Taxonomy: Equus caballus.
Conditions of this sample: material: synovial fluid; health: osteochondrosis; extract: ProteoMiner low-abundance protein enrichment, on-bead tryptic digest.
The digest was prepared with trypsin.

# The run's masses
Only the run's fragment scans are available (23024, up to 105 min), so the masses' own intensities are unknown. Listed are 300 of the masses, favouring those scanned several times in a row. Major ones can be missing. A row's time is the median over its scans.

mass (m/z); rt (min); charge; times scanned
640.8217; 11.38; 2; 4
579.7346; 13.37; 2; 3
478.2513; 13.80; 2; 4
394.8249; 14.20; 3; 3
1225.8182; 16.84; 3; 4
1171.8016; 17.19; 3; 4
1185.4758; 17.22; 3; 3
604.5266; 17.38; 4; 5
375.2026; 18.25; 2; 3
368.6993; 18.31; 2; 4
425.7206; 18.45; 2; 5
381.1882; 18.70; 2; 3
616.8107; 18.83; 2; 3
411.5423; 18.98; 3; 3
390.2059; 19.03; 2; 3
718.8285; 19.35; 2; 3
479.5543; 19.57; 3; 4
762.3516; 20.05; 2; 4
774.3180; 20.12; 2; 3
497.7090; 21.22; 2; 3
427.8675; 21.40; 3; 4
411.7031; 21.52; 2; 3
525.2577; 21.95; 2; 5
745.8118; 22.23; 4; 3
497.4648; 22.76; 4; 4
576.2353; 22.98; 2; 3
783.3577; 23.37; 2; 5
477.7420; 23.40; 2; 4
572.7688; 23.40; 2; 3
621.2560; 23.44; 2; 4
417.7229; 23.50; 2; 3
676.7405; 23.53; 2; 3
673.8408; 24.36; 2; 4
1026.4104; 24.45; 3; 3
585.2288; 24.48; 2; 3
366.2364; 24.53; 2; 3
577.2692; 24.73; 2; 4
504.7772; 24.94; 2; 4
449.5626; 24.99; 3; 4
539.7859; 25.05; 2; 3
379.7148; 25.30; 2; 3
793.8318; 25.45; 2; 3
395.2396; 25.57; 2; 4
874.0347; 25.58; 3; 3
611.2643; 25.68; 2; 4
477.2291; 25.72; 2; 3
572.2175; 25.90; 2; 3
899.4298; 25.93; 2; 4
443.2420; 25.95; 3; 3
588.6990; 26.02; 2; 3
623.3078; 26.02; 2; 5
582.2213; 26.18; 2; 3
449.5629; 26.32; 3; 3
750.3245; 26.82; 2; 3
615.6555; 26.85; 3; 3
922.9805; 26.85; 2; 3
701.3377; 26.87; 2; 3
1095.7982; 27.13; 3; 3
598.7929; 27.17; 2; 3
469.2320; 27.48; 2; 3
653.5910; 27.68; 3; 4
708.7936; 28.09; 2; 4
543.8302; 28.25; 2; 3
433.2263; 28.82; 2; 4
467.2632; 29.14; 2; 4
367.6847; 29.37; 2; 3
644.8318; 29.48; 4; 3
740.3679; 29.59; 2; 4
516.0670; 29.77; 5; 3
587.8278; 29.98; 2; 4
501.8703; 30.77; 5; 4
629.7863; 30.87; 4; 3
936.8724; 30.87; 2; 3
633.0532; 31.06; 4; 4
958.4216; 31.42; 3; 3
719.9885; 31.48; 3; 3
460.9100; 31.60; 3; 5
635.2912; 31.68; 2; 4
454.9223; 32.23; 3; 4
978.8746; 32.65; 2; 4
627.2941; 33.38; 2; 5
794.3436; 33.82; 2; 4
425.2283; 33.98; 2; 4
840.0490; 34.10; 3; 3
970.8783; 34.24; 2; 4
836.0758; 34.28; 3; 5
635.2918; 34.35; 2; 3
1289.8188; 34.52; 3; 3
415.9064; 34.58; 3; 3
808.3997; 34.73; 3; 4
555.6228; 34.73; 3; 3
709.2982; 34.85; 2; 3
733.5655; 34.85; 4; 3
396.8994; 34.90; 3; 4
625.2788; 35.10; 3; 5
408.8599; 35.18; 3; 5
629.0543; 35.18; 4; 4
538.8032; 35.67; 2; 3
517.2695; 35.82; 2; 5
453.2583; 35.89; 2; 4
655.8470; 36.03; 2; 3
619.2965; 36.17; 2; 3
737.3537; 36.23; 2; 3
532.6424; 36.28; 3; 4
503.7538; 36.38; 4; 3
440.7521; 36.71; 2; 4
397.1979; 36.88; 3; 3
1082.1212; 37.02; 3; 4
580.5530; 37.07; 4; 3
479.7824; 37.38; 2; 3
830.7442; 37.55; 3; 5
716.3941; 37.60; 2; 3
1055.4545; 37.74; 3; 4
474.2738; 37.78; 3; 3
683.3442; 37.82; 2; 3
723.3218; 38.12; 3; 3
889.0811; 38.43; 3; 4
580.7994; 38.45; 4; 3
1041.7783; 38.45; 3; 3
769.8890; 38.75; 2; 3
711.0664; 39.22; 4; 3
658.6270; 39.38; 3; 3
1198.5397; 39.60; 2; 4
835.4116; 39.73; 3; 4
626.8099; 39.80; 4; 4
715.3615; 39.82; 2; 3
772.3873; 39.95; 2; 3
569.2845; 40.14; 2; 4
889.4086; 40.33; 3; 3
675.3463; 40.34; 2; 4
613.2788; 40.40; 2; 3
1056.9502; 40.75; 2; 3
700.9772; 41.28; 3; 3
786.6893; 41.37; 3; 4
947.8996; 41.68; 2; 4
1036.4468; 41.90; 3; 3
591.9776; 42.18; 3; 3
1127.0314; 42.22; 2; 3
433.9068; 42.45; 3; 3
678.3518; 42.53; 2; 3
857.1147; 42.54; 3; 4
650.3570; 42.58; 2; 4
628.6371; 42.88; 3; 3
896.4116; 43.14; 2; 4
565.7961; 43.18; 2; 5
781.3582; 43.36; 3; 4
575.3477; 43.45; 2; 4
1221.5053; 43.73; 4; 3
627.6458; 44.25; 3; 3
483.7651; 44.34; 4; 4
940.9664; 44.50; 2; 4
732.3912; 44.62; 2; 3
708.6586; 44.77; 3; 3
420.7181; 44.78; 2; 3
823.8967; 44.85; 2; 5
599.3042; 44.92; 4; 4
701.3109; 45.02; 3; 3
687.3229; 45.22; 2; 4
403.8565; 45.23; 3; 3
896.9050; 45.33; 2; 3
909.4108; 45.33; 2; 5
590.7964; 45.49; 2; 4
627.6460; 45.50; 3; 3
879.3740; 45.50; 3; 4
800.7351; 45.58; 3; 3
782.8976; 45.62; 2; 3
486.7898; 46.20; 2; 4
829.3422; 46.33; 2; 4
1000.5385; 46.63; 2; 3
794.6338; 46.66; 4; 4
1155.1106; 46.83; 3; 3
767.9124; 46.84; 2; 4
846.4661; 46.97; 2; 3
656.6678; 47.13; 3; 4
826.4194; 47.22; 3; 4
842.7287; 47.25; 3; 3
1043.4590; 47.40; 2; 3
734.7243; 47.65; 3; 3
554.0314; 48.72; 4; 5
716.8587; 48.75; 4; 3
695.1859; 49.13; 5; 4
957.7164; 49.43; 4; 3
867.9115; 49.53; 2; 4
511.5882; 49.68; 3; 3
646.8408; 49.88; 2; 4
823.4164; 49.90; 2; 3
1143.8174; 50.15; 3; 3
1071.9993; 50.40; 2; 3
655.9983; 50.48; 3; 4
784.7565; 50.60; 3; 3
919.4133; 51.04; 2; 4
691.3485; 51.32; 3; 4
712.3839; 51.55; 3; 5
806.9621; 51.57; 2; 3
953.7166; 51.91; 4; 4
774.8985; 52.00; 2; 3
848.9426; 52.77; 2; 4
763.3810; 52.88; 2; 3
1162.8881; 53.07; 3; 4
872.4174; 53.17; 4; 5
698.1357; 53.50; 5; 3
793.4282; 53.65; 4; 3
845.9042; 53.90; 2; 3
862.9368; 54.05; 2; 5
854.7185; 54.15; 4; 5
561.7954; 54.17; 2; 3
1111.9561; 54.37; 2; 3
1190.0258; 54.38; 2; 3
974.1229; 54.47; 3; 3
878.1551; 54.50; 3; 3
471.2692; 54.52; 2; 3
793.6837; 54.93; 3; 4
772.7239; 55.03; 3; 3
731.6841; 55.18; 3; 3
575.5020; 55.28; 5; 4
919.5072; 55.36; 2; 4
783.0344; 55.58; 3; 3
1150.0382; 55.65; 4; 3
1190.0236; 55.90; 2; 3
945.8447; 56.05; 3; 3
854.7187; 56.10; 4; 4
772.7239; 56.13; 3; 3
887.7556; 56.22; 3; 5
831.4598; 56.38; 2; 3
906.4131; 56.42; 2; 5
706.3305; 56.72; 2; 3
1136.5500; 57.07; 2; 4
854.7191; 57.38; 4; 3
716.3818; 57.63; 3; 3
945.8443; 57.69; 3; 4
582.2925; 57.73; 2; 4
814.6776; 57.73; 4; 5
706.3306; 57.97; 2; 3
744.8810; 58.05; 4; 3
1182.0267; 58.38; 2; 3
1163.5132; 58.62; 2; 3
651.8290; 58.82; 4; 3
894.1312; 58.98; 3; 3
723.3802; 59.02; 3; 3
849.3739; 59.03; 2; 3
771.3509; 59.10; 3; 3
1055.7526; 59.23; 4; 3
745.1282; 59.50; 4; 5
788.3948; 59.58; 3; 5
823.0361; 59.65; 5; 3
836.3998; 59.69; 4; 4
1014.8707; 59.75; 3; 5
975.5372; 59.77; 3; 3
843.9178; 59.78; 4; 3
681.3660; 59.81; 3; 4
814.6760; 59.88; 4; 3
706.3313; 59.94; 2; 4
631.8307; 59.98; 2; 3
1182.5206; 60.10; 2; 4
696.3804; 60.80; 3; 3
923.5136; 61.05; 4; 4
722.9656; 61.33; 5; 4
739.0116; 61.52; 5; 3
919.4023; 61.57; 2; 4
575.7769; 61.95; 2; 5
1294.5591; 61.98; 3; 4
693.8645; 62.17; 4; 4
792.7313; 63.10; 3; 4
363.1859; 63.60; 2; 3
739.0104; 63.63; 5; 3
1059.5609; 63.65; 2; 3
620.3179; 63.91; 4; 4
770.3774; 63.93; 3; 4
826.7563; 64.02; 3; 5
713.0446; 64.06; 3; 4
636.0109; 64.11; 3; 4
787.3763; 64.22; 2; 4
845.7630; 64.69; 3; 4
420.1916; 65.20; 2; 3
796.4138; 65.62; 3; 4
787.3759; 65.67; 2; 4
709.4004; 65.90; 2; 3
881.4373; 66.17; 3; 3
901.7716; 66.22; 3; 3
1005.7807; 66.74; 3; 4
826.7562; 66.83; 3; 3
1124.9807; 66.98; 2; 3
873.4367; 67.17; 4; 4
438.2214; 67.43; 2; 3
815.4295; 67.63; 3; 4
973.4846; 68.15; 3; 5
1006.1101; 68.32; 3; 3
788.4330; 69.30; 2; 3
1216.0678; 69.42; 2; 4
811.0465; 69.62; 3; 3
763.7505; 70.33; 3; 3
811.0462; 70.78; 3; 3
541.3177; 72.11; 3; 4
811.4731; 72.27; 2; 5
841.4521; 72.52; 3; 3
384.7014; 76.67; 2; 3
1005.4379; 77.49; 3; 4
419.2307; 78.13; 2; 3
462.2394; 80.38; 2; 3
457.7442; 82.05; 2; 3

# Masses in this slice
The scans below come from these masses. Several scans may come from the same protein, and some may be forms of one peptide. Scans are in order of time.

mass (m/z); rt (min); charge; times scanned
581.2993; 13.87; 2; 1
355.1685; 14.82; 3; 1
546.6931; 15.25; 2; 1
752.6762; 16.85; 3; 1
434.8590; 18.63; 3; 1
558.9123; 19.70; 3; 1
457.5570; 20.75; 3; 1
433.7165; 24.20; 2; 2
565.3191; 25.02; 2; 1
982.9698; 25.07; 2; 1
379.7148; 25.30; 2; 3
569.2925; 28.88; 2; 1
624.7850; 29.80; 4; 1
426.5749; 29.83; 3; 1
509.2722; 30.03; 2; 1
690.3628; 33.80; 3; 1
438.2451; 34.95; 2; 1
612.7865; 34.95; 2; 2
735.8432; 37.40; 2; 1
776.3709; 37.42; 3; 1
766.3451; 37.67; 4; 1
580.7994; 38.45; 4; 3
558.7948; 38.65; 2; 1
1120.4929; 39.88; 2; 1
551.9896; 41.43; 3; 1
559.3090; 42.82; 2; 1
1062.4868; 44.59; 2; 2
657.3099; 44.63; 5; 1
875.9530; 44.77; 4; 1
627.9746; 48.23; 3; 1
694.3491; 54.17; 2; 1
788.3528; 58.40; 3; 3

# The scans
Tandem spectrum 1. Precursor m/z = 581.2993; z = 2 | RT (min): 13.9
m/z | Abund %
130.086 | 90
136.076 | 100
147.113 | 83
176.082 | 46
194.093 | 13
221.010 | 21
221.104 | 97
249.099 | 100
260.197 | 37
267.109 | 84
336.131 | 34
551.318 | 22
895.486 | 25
Possible identities:
1. EHSKEYQLK: 0.99
Source protein: Secreted phosphoprotein 1 (SPP1, F7AYC1)
Marked peaks: y1-NH3 (130.086), Y immonium (136.076), y1 (147.113), b2-H2O (249.099), y2 (260.197), b2 (267.109), b3-H2O (336.131), y4 (551.318), y7 (895.486)

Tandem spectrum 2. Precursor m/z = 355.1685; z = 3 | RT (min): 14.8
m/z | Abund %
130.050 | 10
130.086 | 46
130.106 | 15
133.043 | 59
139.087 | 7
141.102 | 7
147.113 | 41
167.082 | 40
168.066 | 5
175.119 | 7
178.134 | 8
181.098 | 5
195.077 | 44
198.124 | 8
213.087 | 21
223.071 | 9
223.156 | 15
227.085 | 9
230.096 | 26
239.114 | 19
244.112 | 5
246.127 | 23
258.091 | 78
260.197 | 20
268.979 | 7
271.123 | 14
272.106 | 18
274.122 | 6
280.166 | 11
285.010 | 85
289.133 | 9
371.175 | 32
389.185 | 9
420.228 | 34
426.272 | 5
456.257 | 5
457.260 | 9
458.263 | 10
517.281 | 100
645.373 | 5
Possible identities:
1. EEC[+57.0215]KPC[+57.0215]LK: 0.99
Source protein: Clusterin (CLU, Q29482)
Marked peaks: y1-NH3 (130.086), C(cam) immonium (133.043), y1 (147.113), y2 (260.197), int PC[+57.0215]L (371.175), y3 (420.228), y4 (517.281), y5 (645.373)

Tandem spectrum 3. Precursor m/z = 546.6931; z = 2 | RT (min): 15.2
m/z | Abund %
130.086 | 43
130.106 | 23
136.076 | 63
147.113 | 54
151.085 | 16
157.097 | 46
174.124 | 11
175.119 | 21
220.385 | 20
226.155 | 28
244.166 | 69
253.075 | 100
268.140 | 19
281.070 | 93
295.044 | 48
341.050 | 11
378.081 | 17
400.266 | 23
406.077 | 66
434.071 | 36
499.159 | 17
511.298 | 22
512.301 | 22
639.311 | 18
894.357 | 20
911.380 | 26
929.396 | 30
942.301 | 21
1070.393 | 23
Possible identities: no peptide assigned

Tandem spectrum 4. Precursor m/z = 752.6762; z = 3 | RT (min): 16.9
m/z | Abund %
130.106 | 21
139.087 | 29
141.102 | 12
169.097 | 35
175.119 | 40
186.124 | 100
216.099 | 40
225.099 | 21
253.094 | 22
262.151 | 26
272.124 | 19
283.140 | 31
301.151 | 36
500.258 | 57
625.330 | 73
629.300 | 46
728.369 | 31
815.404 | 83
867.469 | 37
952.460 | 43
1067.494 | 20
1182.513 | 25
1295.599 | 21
Possible identities:
1. GKDSQETSQLDDHSVETHSR: 0.99
Source protein: Secreted phosphoprotein 1 (SPP1, F7AYC1)
Marked peaks: b2-NH3 (169.097), y1 (175.119), b2 (186.124), int SQ (216.099), int HS (225.099), int DH (253.094), y2 (262.151), b3-H2O (283.140), b3 (301.151), y4 (500.258), y5 (629.300), y6 (728.369), y7 (815.404), y8 (952.460), y9 (1067.494), y10 (1182.513), y11 (1295.599)

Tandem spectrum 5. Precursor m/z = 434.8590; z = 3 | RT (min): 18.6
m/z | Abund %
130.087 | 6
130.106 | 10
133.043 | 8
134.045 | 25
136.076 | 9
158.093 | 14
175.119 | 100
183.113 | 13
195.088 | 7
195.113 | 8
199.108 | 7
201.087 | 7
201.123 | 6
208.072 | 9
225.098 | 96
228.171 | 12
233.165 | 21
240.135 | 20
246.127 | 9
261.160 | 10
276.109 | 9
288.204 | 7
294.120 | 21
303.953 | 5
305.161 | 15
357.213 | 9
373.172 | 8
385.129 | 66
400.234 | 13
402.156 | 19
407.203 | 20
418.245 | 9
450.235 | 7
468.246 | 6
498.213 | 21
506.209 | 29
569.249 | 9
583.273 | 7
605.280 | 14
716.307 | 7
Possible identities:
1. SHC[+57.0215]IAEVKEDD: 0.99
Source protein: Albumin (ALB, P35747)
Marked peaks: C(cam) immonium (133.043), y1 (134.045), b2 (225.098), int EVK (357.213), int KED (373.172), b3 (385.129), b4 (498.213), y4 (506.209), b5 (569.249), y5 (605.280), y6-H2O (716.307)

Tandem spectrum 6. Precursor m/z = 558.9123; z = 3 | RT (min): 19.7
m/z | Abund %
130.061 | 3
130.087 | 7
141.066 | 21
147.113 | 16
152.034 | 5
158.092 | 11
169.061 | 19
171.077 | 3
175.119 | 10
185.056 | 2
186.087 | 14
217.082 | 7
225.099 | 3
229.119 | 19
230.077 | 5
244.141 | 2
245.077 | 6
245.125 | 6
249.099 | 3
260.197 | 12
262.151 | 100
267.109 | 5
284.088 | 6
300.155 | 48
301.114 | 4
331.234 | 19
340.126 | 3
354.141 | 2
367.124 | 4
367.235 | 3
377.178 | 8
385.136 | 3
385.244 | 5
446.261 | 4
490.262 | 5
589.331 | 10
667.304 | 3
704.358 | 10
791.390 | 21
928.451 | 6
Possible identities:
1. ANDETSEHSDVIDSR: 0.99
Source protein: Secreted phosphoprotein 1 (SPP1, F7AYC1)
Marked peaks: a2 (158.092), b2-NH3 (169.061), y1 (175.119), b2 (186.087), int SE (217.082), int HS (225.099), int ID (229.119), int ND (230.077), y2-H2O (244.141), int DE (245.077), y2-NH3 (245.125), int EH-H2O (249.099), y2 (262.151), int EH (267.109), b3-NH3 (284.088), b3 (301.114), int HSD (340.126), int SEH (354.141), y3 (377.178), y4 (490.262), y5 (589.331), y6 (704.358), y7 (791.390), y8 (928.451)

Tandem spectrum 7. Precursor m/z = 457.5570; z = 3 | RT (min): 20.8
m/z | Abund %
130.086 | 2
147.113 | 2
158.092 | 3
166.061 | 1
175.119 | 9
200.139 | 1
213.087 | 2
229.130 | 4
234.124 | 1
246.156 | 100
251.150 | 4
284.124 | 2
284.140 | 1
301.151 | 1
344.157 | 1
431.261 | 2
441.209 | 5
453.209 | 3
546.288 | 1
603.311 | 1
Possible identities:
1. LHSDIDSGDGNIK: 0.90
Source protein: Cadherin 11 (CDH11, B8K205)
Marked peaks: y1-NH3 (130.086), y1 (147.113), b2 (251.150), y4 (431.261), b4 (453.209), y5 (546.288), y6 (603.311)

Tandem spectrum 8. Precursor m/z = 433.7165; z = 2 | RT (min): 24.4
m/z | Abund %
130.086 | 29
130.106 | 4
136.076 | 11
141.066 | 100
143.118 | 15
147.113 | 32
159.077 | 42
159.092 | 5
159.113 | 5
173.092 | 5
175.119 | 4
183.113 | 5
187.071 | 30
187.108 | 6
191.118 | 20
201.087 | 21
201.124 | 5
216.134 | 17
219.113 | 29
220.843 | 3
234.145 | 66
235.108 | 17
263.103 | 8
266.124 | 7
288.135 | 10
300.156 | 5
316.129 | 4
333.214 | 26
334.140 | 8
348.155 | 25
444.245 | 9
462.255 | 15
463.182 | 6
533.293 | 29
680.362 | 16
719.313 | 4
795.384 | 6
Possible identities:
1. ADFAEVSK: 0.99
Source protein: Albumin (ALB, P35747)
Marked peaks: y1-NH3 (130.086), y1 (147.113), a2 (159.077), int VS-CO (159.113), int AE-CO (173.092), b2 (187.071), int VS (187.108), int FA-CO (191.118), int AE (201.087), y2-H2O (216.134), int FA (219.113), y2 (234.145), int DF-CO (235.108), int DF (263.103), int AEV (300.156), b3-H2O (316.129), y3 (333.214), b3 (334.140), int FAE (348.155), y4-H2O (444.245), y4 (462.255), int DFAE (463.182), y5 (533.293), y6 (680.362), y7 (795.384)

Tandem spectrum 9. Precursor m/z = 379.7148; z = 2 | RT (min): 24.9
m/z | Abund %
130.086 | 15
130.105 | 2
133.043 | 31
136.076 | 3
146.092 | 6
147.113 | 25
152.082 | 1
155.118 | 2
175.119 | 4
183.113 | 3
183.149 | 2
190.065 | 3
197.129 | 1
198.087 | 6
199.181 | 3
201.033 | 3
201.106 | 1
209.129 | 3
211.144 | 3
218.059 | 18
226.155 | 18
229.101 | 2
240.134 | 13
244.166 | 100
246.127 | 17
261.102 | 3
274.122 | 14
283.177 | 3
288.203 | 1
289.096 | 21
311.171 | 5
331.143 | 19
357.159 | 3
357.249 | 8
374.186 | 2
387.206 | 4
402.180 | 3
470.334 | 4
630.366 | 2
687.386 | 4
Possible identities:
1. AGC[+57.0215]LIPK: 0.98
Source protein: a variant or close relative of Albumin (ALB, P35747)
Marked peaks: y1-NH3 (130.086), C(cam) immonium (133.043), y1 (147.113), int IP-CO (183.149), int GC[+57.0215]-CO (190.065), int IP (211.144), int GC[+57.0215] (218.059), y2-H2O (226.155), y2 (244.166), int C[+57.0215]L-CO (246.127), a3 (261.102), int C[+57.0215]L (274.122), b3 (289.096), int GC[+57.0215]L (331.143), y3 (357.249), a4 (374.186), int C[+57.0215]LI (387.206), b4 (402.180), y4 (470.334), y5 (630.366), y6 (687.386)

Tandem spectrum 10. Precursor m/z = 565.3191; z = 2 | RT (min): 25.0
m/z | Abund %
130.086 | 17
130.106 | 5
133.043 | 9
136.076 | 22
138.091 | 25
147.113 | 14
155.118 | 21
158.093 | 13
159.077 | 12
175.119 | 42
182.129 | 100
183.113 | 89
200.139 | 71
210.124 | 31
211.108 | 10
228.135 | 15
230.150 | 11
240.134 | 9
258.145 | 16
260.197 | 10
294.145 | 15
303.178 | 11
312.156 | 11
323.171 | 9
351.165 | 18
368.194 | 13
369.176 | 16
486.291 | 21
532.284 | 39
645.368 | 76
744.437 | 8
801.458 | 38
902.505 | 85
Possible identities:
1. QVTGVITQGAR: 0.99
Source protein: Milk fat globule EGF and factor V/VIII domain containing (MFGE8, F7B0S3)
Marked peaks: y1-NH3 (158.093), int TG (159.077), y1 (175.119), a2 (200.139), b2-H2O (210.124), b2-NH3 (211.108), b2 (228.135), int VTG-H2O (240.134), int VTG (258.145), y3 (303.178), b3-NH3 (312.156), b4-H2O (368.194), b4-NH3 (369.176), y5 (532.284), y6 (645.368), y7 (744.437), y8 (801.458), y9 (902.505)

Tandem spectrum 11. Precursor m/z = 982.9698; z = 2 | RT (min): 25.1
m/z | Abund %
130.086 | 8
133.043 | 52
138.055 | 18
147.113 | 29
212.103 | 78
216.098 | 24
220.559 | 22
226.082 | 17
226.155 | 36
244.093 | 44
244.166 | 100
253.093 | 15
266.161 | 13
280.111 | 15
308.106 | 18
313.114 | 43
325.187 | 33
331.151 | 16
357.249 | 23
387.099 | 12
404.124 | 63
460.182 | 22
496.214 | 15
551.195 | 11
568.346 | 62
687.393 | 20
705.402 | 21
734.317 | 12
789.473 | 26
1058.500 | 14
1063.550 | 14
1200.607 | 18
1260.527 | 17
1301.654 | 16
Possible identities:
1. NEC[+57.0215]FLTHKDDHPNLPK: 0.99
Source protein: Albumin (ALB, P35747)
Marked peaks: y1-NH3 (130.086), C(cam) immonium (133.043), y1 (147.113), int PN (212.103), a2 (216.098), b2-H2O (226.082), y2-H2O (226.155), b2 (244.093), y2 (244.166), int DH (253.093), int HK (266.161), int C[+57.0215]F-CO (280.111), int C[+57.0215]F (308.106), int PNL (325.187), y3 (357.249), b3-NH3 (387.099), b3 (404.124), int HKDD (496.214), b4 (551.195), y5 (568.346), y6 (705.402), y9 (1063.550), y10 (1200.607), b10 (1260.527), y11 (1301.654)

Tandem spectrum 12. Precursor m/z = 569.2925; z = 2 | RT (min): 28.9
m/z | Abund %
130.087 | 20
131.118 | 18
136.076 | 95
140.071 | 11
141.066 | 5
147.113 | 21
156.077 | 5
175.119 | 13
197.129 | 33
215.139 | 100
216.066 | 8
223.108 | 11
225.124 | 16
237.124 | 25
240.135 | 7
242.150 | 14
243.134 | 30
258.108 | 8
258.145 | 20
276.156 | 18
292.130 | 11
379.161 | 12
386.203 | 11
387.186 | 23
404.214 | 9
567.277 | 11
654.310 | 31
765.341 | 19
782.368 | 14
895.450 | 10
Possible identities:
1. ELLQSYQEK: 0.99
Source protein: Clusterin (CLU, Q29482)
Marked peaks: y1-NH3 (130.087), Y immonium (136.076), y1 (147.113), a2 (215.139), b2-H2O (225.124), int LQ (242.150), b2 (243.134), int QE (258.108), y2-H2O (258.145), y2 (276.156), int YQ (292.130), int QSY (379.161), y3-H2O (386.203), y3-NH3 (387.186), y3 (404.214), y4 (567.277), y5 (654.310), y6-NH3 (765.341), y6 (782.368), y7 (895.450)

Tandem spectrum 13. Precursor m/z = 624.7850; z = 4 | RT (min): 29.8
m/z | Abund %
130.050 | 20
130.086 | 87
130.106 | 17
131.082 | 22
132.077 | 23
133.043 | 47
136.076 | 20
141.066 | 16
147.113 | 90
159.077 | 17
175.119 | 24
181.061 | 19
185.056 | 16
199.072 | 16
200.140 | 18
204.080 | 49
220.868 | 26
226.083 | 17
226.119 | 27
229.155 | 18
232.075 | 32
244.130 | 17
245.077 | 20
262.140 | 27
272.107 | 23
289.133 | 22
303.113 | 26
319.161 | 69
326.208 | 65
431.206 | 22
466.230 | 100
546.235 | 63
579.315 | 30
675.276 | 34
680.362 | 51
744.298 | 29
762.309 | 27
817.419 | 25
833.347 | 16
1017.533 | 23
Possible identities:
1. KC[+57.0215]AADESAENC[+57.0215]DKSLHTLFGDK: 0.99
Source protein: Albumin (ALB, P35747)
Marked peaks: y1-NH3 (130.086), int SA-CO (131.082), C(cam) immonium (133.043), int SA-H2O (141.066), y1 (147.113), int SA (159.077), int C[+57.0215]A-CO (204.080), int C[+57.0215]A (232.075), y2-H2O (244.130), int DE (245.077), y2 (262.140), b2-NH3 (272.107), b2 (289.133), int C[+57.0215]AA (303.113), y3 (319.161), b4 (431.206), y4 (466.230), b5 (546.235), y5 (579.315), b6 (675.276), y6 (680.362), b7-H2O (744.298), b7 (762.309), y7 (817.419), b8 (833.347), y9 (1017.533)

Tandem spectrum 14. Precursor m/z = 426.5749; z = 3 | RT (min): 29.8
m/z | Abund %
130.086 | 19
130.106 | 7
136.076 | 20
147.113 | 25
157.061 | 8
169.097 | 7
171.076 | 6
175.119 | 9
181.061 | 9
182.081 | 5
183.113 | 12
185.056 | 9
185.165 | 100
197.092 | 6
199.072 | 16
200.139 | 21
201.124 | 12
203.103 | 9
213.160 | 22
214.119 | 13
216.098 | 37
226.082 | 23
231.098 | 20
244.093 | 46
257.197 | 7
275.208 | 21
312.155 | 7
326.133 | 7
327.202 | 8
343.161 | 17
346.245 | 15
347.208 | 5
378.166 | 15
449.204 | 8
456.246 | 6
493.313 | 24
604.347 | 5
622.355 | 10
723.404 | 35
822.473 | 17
Possible identities:
1. LVNEVTEFAKK: 0.99
Source protein: Albumin (ALB, P35747)
Marked peaks: y1-NH3 (130.086), y1 (147.113), int VT-H2O (183.113), a2 (185.165), int AK (200.139), int VT (201.124), int TE-CO (203.103), b2 (213.160), int VN (214.119), int NE-CO (216.098), int NE-H2O (226.082), int TE (231.098), int NE (244.093), y2-H2O (257.197), y2 (275.208), b3 (327.202), int VNE (343.161), y3 (346.245), int FAK (347.208), int TEF (378.166), int TEFA (449.204), b4 (456.246), y4 (493.313), y5-H2O (604.347), y5 (622.355), y6 (723.404), y7 (822.473)

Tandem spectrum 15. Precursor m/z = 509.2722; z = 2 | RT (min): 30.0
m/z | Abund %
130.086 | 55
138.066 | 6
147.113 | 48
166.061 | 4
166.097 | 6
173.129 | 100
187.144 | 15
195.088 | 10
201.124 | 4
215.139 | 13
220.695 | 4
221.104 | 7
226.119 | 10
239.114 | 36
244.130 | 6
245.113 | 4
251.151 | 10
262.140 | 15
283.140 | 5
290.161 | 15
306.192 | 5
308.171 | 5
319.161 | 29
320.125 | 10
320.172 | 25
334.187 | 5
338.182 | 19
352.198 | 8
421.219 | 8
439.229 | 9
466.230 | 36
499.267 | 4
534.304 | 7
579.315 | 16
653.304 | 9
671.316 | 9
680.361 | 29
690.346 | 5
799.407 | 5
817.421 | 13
Relative to scan 13, this peptide measures about 1478.58 Da lighter. Shared peaks include scan 13's y1, y2, y3, y4, y5, y6 and y7.
Possible identities:
1. SLHTLFGDK: 0.99
Source protein: Albumin (ALB, P35747)
Marked peaks: y1-NH3 (130.086), y1 (147.113), a2 (173.129), int TL-CO (187.144), b2 (201.124), int TL (215.139), int HT-H2O (221.104), int HT (239.114), y2-H2O (244.130), y2-NH3 (245.113), int LH (251.151), y2 (262.140), y5++ (290.161), y3 (319.161), int FGD (320.125), b3-H2O (320.172), int LHT-H2O (334.187), b3 (338.182), int LHT (352.198), b4-H2O (421.219), b4 (439.229), y4 (466.230), int HTLF (499.267), b5-H2O (534.304), y5 (579.315), y6 (680.361), y7-H2O (799.407), y7 (817.421)

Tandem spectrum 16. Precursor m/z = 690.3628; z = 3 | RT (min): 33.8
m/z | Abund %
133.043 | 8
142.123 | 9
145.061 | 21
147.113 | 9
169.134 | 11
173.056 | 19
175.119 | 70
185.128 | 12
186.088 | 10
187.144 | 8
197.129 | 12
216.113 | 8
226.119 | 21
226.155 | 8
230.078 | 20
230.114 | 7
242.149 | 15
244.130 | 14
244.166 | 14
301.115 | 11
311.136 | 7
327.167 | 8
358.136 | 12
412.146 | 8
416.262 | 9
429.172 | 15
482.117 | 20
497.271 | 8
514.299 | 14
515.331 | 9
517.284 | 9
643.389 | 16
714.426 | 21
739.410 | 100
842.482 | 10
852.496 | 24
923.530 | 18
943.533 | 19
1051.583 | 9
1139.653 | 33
Possible identities:
1. DGN[+0.9840]GQITDKPVTQAQVQIR: 0.55
2. DGNGQITDKPVTQAQVQIR via the M+1 peak: 0.35
3. other: 0.10
Source protein: Desmoglein 2 (DSG2, A0A3Q2ICB7)
Marked peaks (top candidate): a2 (145.061), b2 (173.056), y1 (175.119), int GN[+0.9840]G (230.078), int N[+0.9840]GQ (301.115), int GN[+0.9840]GQ (358.136), y3 (416.262), int PVTQA (497.271), y4 (515.331), y5 (643.389), y6 (714.426), y7 (842.482), y8 (943.533), y10 (1139.653)

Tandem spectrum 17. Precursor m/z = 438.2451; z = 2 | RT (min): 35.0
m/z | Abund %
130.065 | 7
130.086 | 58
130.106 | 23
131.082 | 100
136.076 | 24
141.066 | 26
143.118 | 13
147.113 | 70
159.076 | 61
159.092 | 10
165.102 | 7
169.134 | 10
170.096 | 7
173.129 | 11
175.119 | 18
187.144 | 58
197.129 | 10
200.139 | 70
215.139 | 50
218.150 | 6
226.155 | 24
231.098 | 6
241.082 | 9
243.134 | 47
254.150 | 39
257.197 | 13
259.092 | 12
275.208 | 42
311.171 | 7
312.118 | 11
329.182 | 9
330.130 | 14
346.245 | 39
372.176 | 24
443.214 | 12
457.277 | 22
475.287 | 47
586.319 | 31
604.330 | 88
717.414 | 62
Possible identities:
1. GTLEEAKK: 0.99
Source protein: Clusterin (CLU, Q29482)
Marked peaks: y1-NH3 (130.086), a2 (131.082), b2-H2O (141.066), y1 (147.113), b2 (159.076), int TL-CO (187.144), int TL-H2O (197.129), int AK (200.139), int TL (215.139), int EE-CO (231.098), int EE-H2O (241.082), int LE (243.134), b3-H2O (254.150), y2-H2O (257.197), int EE (259.092), y2 (275.208), int EAK-H2O (311.171), int EEA-H2O (312.118), int EAK (329.182), int EEA (330.130), y3 (346.245), int LEE (372.176), int LEEA (443.214), y4-H2O (457.277), y4 (475.287), y5-H2O (586.319), y5 (604.330), y6 (717.414)

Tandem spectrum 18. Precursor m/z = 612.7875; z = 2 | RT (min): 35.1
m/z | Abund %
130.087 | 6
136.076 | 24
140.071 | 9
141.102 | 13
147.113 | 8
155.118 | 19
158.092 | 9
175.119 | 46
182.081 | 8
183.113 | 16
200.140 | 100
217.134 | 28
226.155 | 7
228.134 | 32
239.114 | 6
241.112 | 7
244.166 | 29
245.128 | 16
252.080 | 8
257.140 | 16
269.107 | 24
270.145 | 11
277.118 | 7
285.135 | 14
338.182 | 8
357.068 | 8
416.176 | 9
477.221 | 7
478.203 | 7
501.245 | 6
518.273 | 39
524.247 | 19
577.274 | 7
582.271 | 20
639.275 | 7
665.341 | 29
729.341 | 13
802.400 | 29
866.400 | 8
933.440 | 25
Possible identities:
1. NIMHFPM[+15.9949]YR: 0.99
Source protein: Clusterin (CLU, Q29482)
Marked peaks: Y immonium (136.076), y1-NH3 (158.092), y1 (175.119), a2 (200.140), b2 (228.134), y2 (338.182), int MHF (416.176), y4-CH4SO (518.273), y4 (582.271), y5-CH4SO (665.341), y5 (729.341), y6-CH4SO (802.400), y6 (866.400), y7-CH4SO (933.440)

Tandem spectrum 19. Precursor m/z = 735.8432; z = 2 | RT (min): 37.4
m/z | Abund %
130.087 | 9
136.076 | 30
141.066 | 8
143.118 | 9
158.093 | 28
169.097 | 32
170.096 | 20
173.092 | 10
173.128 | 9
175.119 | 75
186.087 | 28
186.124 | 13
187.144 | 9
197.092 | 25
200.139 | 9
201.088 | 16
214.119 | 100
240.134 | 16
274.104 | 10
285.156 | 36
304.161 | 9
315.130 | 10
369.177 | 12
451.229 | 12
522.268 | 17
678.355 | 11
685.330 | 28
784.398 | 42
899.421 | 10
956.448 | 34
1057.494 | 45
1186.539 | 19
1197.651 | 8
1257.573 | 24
Possible identities:
1. VNAETGDVYAFER: 0.90
Source protein: Cadherin-5 (CDH5, F7AWA5)
Marked peaks: Y immonium (136.076), y1-NH3 (158.093), int AE-CO (173.092), y1 (175.119), int NA (186.087), a2 (186.124), b2-NH3 (197.092), int AE (201.088), b2 (214.119), int TGD (274.104), b3 (285.156), y2 (304.161), int NAE (315.130), y3 (451.229), y4 (522.268), y5 (685.330), y6 (784.398), y7 (899.421), y8 (956.448), y9 (1057.494), y10 (1186.539), y11 (1257.573)

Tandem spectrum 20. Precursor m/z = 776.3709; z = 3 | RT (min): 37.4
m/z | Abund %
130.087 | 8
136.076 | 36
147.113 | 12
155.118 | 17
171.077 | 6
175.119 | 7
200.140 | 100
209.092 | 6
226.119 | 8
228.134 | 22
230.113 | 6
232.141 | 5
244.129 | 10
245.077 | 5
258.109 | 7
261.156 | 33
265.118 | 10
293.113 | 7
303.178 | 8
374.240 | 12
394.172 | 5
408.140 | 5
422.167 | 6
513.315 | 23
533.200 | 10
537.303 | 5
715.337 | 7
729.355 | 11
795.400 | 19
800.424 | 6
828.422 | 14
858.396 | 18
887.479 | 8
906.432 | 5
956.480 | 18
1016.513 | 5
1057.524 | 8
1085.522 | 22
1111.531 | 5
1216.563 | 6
Possible identities:
1. [+57.0215]-AVSDRELQEMSTQGSNYINK: 0.70
2. other: 0.30
Source protein: Clusterin (CLU, Q29482), if the peptide is right
Marked peaks: y1-NH3 (130.087), Y immonium (136.076), y1 (147.113), a2 (200.140), b2 (228.134), int TQ (230.113), y2-NH3 (244.129), int QE (258.109), y2 (261.156), y3 (374.240), int GSNY (422.167), y4 (537.303), b6 (715.337), y7 (795.400), a7 (800.424), b7 (828.422), y8-NH3 (906.432), b8 (956.480), a9 (1057.524), b9 (1085.522), y10 (1111.531), b10 (1216.563)

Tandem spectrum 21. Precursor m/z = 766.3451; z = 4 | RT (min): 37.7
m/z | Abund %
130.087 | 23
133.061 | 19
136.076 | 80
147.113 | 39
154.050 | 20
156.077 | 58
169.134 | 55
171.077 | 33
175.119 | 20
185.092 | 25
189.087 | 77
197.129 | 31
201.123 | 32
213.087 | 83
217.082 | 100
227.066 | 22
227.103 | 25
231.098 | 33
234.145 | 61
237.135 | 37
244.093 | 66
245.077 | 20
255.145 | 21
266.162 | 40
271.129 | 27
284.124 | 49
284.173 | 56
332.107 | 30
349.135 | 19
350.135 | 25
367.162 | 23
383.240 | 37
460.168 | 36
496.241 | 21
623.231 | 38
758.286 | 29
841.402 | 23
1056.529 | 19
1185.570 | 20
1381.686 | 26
Possible identities:
1. SEDQYPDATEEDLTSPVESKDIDDVHK: 0.90
Source protein: Secreted phosphoprotein 1 (SPP1, F7AYC1)
Marked peaks: y1-NH3 (130.087), Y immonium (136.076), y1 (147.113), int PV-CO (169.134), int SP (185.092), a2 (189.087), int PV (197.129), int PD (213.087), b2 (217.082), int ED-H2O (227.066), int TE (231.098), int VH (237.135), int DQ (244.093), int ED (245.077), y2-H2O (266.162), int PDA (284.124), y2 (284.173), b3 (332.107), y3 (383.240), b4 (460.168), b5 (623.231), y7 (841.402), y9 (1056.529), y10 (1185.570), y12 (1381.686)

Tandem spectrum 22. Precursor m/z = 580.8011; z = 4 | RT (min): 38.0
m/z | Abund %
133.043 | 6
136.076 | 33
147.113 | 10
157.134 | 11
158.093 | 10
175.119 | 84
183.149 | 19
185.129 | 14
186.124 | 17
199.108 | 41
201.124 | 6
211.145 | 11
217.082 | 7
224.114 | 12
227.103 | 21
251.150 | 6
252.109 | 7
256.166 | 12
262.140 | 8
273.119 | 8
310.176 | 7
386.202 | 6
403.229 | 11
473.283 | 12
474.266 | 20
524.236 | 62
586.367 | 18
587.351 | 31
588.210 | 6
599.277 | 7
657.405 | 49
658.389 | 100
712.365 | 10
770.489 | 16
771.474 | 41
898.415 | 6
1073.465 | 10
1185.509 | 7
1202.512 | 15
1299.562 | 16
Possible identities:
1. LPESERLPC[+57.0215]SENHLALALN[+0.9840]R: 0.85
2. other: 0.15
Source protein: Albumin (ALB, P35747)
Marked peaks: C(cam) immonium (133.043), int LA-CO (157.134), y1-NH3 (158.093), y1 (175.119), a2 (183.149), int LA (185.129), int PE-CO (199.108), b2 (211.145), int ES (217.082), int NH-CO (224.114), int PE (227.103), int HL (251.150), int NH (252.109), int ALA (256.166), y2-NH3 (273.119), y3-NH3 (386.202), y3 (403.229), y4 (474.266), y5 (587.351), int PC[+57.0215]SEN (588.210), int PESER (599.277), y6 (658.389), b6 (712.365), y7 (771.474)

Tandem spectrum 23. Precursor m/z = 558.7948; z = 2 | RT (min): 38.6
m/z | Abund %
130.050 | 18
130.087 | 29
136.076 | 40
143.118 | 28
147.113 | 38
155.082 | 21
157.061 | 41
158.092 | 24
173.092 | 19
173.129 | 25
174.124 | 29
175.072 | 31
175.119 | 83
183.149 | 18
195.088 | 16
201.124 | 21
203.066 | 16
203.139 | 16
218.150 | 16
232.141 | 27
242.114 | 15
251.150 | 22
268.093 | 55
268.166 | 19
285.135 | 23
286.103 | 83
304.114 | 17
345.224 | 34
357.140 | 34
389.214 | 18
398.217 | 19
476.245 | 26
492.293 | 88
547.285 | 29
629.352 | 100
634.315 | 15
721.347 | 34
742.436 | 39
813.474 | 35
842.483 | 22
Possible identities:
1. DSTALHFLGR: 0.99
Source protein: Angiotensinogen (AGT, F6W4R2)
Marked peaks: int TA-H2O (155.082), y1-NH3 (158.092), int TA (173.092), a2 (175.072), y1 (175.119), b2 (203.066), y2 (232.141), int LH (251.150), int HF (285.135), b3-H2O (286.103), b3 (304.114), y3 (345.224), b4-H2O (357.140), int LHF (398.217), y4 (492.293), y5 (629.352), y6 (742.436), y7 (813.474)
Likely co-fragmented peptide: KPGIFELGISSASGNAK [z=3] - y1 (147.113), y2 (218.150), y4 (389.214), y5 (476.245), y6 (547.285), y7 (634.315), y8 (721.347), b8 (842.483)

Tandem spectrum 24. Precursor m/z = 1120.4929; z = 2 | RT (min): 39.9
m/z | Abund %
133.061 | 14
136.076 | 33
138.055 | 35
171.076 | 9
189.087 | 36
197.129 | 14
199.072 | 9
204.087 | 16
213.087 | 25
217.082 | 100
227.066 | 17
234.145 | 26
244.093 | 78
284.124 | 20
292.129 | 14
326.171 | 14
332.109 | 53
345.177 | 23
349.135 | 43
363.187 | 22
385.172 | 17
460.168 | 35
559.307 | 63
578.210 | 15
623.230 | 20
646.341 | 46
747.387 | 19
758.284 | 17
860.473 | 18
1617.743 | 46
Against scan 21, this peptide measures about 822.38 Da lighter. Shared peaks include that scan's b2, b3, b4 and b5. Moved by the same mass: scan 21's y9 to 234.145 (y2 here), y10 to 363.187 (y3 here), y12 to 559.307 (y5 here).
Possible identities:
1. SEDQYPDATEEDLTSPVESK: 0.99
Source protein: Secreted phosphoprotein 1 (SPP1, F7AYC1)
Marked peaks: Y immonium (136.076), a2 (189.087), int PV (197.129), b2-H2O (199.072), int PD (213.087), b2 (217.082), y2 (234.145), int DQ (244.093), int PDA (284.124), int QY (292.129), int PVE (326.171), b3 (332.109), y3-H2O (345.177), y3 (363.187), int PDAT (385.172), b4 (460.168), y5 (559.307), b5 (623.230), y6 (646.341), y7 (747.387), y8 (860.473), y15 (1617.743)

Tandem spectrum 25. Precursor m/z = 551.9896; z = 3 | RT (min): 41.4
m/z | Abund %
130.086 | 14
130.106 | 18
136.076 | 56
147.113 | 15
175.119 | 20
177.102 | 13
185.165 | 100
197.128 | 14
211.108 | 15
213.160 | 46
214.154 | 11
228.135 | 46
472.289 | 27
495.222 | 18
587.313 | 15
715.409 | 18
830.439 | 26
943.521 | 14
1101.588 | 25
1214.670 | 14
Possible identities:
1. LVVQISAIDKDVTPR: 0.99
Source protein: Cadherin-5 (CDH5, F7AWA5)
Marked peaks: y1 (175.119), a2 (185.165), b2 (213.160), y4-NH3++ (228.135), y4 (472.289), y5 (587.313), y6 (715.409), y7 (830.439), y8 (943.521), y10 (1101.588), y11 (1214.670)

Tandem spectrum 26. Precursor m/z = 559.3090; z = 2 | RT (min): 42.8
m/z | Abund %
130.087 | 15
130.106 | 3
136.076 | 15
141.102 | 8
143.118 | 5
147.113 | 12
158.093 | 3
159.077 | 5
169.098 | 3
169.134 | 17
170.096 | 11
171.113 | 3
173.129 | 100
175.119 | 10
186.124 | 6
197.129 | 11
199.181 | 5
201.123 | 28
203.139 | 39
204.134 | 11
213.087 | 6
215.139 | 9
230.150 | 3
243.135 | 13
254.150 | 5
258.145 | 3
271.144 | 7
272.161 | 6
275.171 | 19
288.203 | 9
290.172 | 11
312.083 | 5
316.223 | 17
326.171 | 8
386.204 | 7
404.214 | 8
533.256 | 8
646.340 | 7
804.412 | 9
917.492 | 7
Possible identities:
1. SLLGTLEEAK[+57.0215]: 0.60
2. other: 0.40
Source protein: Clusterin (CLU, Q29482), if the peptide is right
Marked peaks: int LG-CO (143.118), int GT (159.077), int LG (171.113), a2 (173.129), y1-H2O (186.124), int TL-H2O (197.129), b2 (201.123), y1 (204.134), int TL (215.139), int LE (243.135), int LGT-H2O (254.150), y2-NH3 (258.145), int LGT (272.161), y2 (275.171), y3-H2O (386.204), y3 (404.214), y4 (533.256), y5 (646.340), y7 (804.412), y8 (917.492)

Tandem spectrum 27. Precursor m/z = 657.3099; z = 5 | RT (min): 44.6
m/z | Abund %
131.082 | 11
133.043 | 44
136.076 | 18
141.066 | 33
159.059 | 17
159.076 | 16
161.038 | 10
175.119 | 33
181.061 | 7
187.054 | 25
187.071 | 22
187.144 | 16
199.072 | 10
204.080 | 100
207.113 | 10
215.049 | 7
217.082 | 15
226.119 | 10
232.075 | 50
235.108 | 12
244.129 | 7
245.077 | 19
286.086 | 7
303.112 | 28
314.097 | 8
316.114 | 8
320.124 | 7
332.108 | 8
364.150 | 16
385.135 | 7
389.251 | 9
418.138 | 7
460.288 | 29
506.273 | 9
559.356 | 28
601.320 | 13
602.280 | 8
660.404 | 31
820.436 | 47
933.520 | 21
Possible identities:
1. C[+57.0215]AADESAENC[+57.0215]DKSLHTLFGDKLC[+57.0215]TVATLR: 0.90
Source protein: Albumin (ALB, P35747)
Marked peaks: int SA-CO (131.082), a1 (133.043), int SA-H2O (141.066), int SA (159.076), y1 (175.119), int AD (187.071), int ES-H2O (199.072), a2 (204.080), int ES (217.082), b2 (232.075), int DK (244.129), int DE (245.077), b3 (303.112), int DES-H2O (314.097), int ADE (316.114), int FGD (320.124), int DES (332.108), y3 (389.251), b4 (418.138), y4 (460.288), y5 (559.356), y6 (660.404), y7 (820.436), y8 (933.520)

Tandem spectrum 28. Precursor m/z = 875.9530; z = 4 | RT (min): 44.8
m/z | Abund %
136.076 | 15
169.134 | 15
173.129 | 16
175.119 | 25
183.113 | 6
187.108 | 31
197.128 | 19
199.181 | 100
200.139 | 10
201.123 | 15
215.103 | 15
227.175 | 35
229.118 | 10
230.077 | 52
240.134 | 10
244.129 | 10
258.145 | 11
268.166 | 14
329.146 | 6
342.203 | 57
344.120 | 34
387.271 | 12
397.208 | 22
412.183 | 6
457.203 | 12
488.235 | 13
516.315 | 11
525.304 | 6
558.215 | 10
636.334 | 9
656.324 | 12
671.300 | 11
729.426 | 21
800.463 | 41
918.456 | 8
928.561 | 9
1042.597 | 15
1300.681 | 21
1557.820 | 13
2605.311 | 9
Possible identities:
1. ILDVNDNIPVAEKETYEGTVEENKANVEVIR: 0.90
Source protein: Desmoglein 2 (DSG2, A0A3Q2ICB7)
Marked peaks: Y immonium (136.076), int PV-CO (169.134), int TV-CO (173.129), y1 (175.119), int TV-H2O (183.113), int DV-CO (187.108), int PV (197.128), a2 (199.181), int KA (200.139), int TV (201.123), int DV (215.103), b2 (227.175), int LD (229.118), int ND (230.077), int EK-H2O (240.134), int EK (258.145), int PVA (268.166), int DVN (329.146), b3 (342.203), int NDN (344.120), y3 (387.271), int PVAE (397.208), int NDNI (457.203), int EKET (488.235), y4 (516.315), int PVAEK (525.304), y6 (729.426), y7 (800.463), y8 (928.561), y9 (1042.597), y11 (1300.681), y14 (1557.820)

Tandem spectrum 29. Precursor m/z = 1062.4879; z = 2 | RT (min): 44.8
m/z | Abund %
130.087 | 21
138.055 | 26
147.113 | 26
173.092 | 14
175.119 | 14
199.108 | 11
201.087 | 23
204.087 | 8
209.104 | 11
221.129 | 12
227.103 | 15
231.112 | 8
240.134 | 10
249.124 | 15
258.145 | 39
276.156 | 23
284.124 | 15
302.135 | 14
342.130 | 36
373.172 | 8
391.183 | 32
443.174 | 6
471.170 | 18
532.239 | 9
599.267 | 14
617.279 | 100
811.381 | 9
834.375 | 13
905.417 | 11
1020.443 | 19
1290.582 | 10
Possible identities:
1. AETFTFHADIC[+57.0215]TLPEDEK: 0.99
Source protein: Albumin (ALB, P35747)
Marked peaks: y1-NH3 (130.087), y1 (147.113), a2 (173.092), int PE-CO (199.108), b2 (201.087), int HA (209.104), int TF-CO (221.129), int PE (227.103), int TF-H2O (231.112), int TF (249.124), y2-H2O (258.145), y2 (276.156), b3-H2O (284.124), b3 (302.135), int PED (342.130), y3-H2O (373.172), y3 (391.183), int PEDE (471.170), b5-H2O (532.239), y5-H2O (599.267), y5 (617.279), b7 (834.375), b8 (905.417), b9 (1020.443), y11 (1290.582)

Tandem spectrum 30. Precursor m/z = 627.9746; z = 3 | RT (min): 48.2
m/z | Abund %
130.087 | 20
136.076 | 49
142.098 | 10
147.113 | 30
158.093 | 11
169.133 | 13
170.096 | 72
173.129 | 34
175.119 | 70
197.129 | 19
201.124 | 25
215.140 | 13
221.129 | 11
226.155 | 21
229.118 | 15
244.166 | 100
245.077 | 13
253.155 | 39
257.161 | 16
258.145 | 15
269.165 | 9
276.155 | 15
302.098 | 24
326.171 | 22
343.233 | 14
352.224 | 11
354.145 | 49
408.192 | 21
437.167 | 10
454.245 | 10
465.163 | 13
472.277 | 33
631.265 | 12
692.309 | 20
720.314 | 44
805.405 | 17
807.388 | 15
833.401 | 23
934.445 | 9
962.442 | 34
Possible identities:
1. R[+0.9840]PC[+57.0215]FSALELDEGYVPK: 0.30
2. other: 0.70
Source protein: Albumin (ALB, P35747), if the peptide is right
Marked peaks: y1-NH3 (130.087), Y immonium (136.076), y1 (147.113), y2-H2O (226.155), y2 (244.166), int DEG (302.098), y3 (343.233), int DEGY (465.163), b5-H2O (631.265), b6 (720.314), a7 (805.405), y7 (807.388), b7 (833.401), a8 (934.445), b8 (962.442)

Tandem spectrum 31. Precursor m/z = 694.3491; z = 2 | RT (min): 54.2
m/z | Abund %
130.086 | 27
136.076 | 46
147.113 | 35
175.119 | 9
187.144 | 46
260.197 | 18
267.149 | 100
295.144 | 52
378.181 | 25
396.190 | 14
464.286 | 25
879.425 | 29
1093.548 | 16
Possible identities:
1. FFTINADDGFIK: 0.99
Source protein: Cadherin 11 (CDH11, B8K205)
Marked peaks: y1-NH3 (130.086), y1 (147.113), y2 (260.197), a2 (267.149), b2 (295.144), b3-H2O (378.181), b3 (396.190), y4 (464.286), y8 (879.425), y10 (1093.548)

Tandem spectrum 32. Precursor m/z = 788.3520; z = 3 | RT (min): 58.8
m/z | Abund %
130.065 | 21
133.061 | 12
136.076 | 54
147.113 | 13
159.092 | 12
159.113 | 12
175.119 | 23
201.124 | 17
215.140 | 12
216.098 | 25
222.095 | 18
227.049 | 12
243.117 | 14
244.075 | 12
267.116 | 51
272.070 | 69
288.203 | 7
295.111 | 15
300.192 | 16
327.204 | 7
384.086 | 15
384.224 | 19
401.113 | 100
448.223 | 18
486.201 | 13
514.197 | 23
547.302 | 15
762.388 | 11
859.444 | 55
Possible identities:
1. C[+57.0215]Q[-17.0265]EILSVDC[+57.0215]STNNPSQMQLR: 0.40
2. other: 0.60
Source protein: Clusterin (CLU, Q29482), if the peptide is right
Marked peaks: y1 (175.119), int LS (201.124), int TN (216.098), a2 (244.075), b2 (272.070), y2 (288.203), int LSV (300.192), b3-NH3 (384.086), b3 (401.113), a4 (486.201), b4 (514.197), y4 (547.302), y6 (762.388), y7 (859.444)

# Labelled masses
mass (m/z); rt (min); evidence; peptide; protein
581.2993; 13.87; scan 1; EHSKEYQLK; SPP1
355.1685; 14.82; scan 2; EEC[+57.0215]KPC[+57.0215]LK; CLU
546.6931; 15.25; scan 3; unknown; -
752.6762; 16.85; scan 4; GKDSQETSQLDDHSVETHSR; SPP1
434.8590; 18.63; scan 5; SHC[+57.0215]IAEVKEDD; ALB
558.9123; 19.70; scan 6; ANDETSEHSDVIDSR; SPP1
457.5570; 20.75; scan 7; LHSDIDSGDGNIK; CDH11
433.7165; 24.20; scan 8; ADFAEVSK; ALB
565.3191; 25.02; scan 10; QVTGVITQGAR; MFGE8
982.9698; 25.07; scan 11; NEC[+57.0215]FLTHKDDHPNLPK; ALB
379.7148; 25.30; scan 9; AGC[+57.0215]LIPK; a variant or close relative of ALB
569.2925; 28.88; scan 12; ELLQSYQEK; CLU
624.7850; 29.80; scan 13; KC[+57.0215]AADESAENC[+57.0215]DKSLHTLFGDK; ALB
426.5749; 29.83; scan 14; LVNEVTEFAKK; ALB
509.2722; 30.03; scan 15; SLHTLFGDK; ALB
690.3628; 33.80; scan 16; DGN[+0.9840]GQITDKPVTQAQVQIR (uncertain); DSG2
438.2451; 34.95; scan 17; GTLEEAKK; CLU
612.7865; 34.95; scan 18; NIMHFPM[+15.9949]YR; CLU
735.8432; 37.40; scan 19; VNAETGDVYAFER; CDH5
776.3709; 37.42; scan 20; [+57.0215]-AVSDRELQEMSTQGSNYINK (uncertain); CLU, if the peptide is right
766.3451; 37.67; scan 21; SEDQYPDATEEDLTSPVESKDIDDVHK; SPP1
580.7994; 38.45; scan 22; LPESERLPC[+57.0215]SENHLALALN[+0.9840]R; ALB
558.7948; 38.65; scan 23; DSTALHFLGR; AGT
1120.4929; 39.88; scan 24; SEDQYPDATEEDLTSPVESK; SPP1
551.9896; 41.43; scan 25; LVVQISAIDKDVTPR; CDH5
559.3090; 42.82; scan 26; SLLGTLEEAK[+57.0215] (uncertain); CLU, if the peptide is right
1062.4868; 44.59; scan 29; AETFTFHADIC[+57.0215]TLPEDEK; ALB
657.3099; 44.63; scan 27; C[+57.0215]AADESAENC[+57.0215]DKSLHTLFGDKLC[+57.0215]TVATLR; ALB
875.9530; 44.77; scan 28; ILDVNDNIPVAEKETYEGTVEENKANVEVIR; DSG2
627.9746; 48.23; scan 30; R[+0.9840]PC[+57.0215]FSALELDEGYVPK (only a guess); ALB, if the peptide is right
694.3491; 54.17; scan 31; FFTINADDGFIK; CDH11
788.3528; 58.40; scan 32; C[+57.0215]Q[-17.0265]EILSVDC[+57.0215]STNNPSQMQLR (only a guess); CLU, if the peptide is right

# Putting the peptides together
- Scans 1, 4, 6, 21 and 24: 5 peptides of Secreted phosphoprotein 1 (SPP1, F7AYC1). These scans cover residues 176-202 and 220-263 of its 313 residues.
- Scans 2, 12, 17 and 18: 4 peptides of Clusterin (CLU, Q29482). These scans cover residues 71-78, 110-117, 228-236 and 343-351 of its 449 residues. Scans 20, 26 and 32 may belong here too.
- Scans 5, 8, 9, 11, 13, 14, 15, 22, 27 and 29: 10 peptides of Albumin (ALB, P35747) or of its close relatives. Scan 30 may belong here too.
- Scans 7 and 31: 2 peptides of Cadherin 11 (CDH11, B8K205). These scans cover residues 77-89 and 430-441 of its 796 residues.
- Scans 16 and 28: 2 peptides of Desmoglein 2 (DSG2, A0A3Q2ICB7). These scans cover residues 306-355 of its 1172 residues.
- Scans 19 and 25: 2 peptides of Cadherin-5 (CDH5, F7AWA5). These scans cover residues 159-171 and 561-575 of its 850 residues.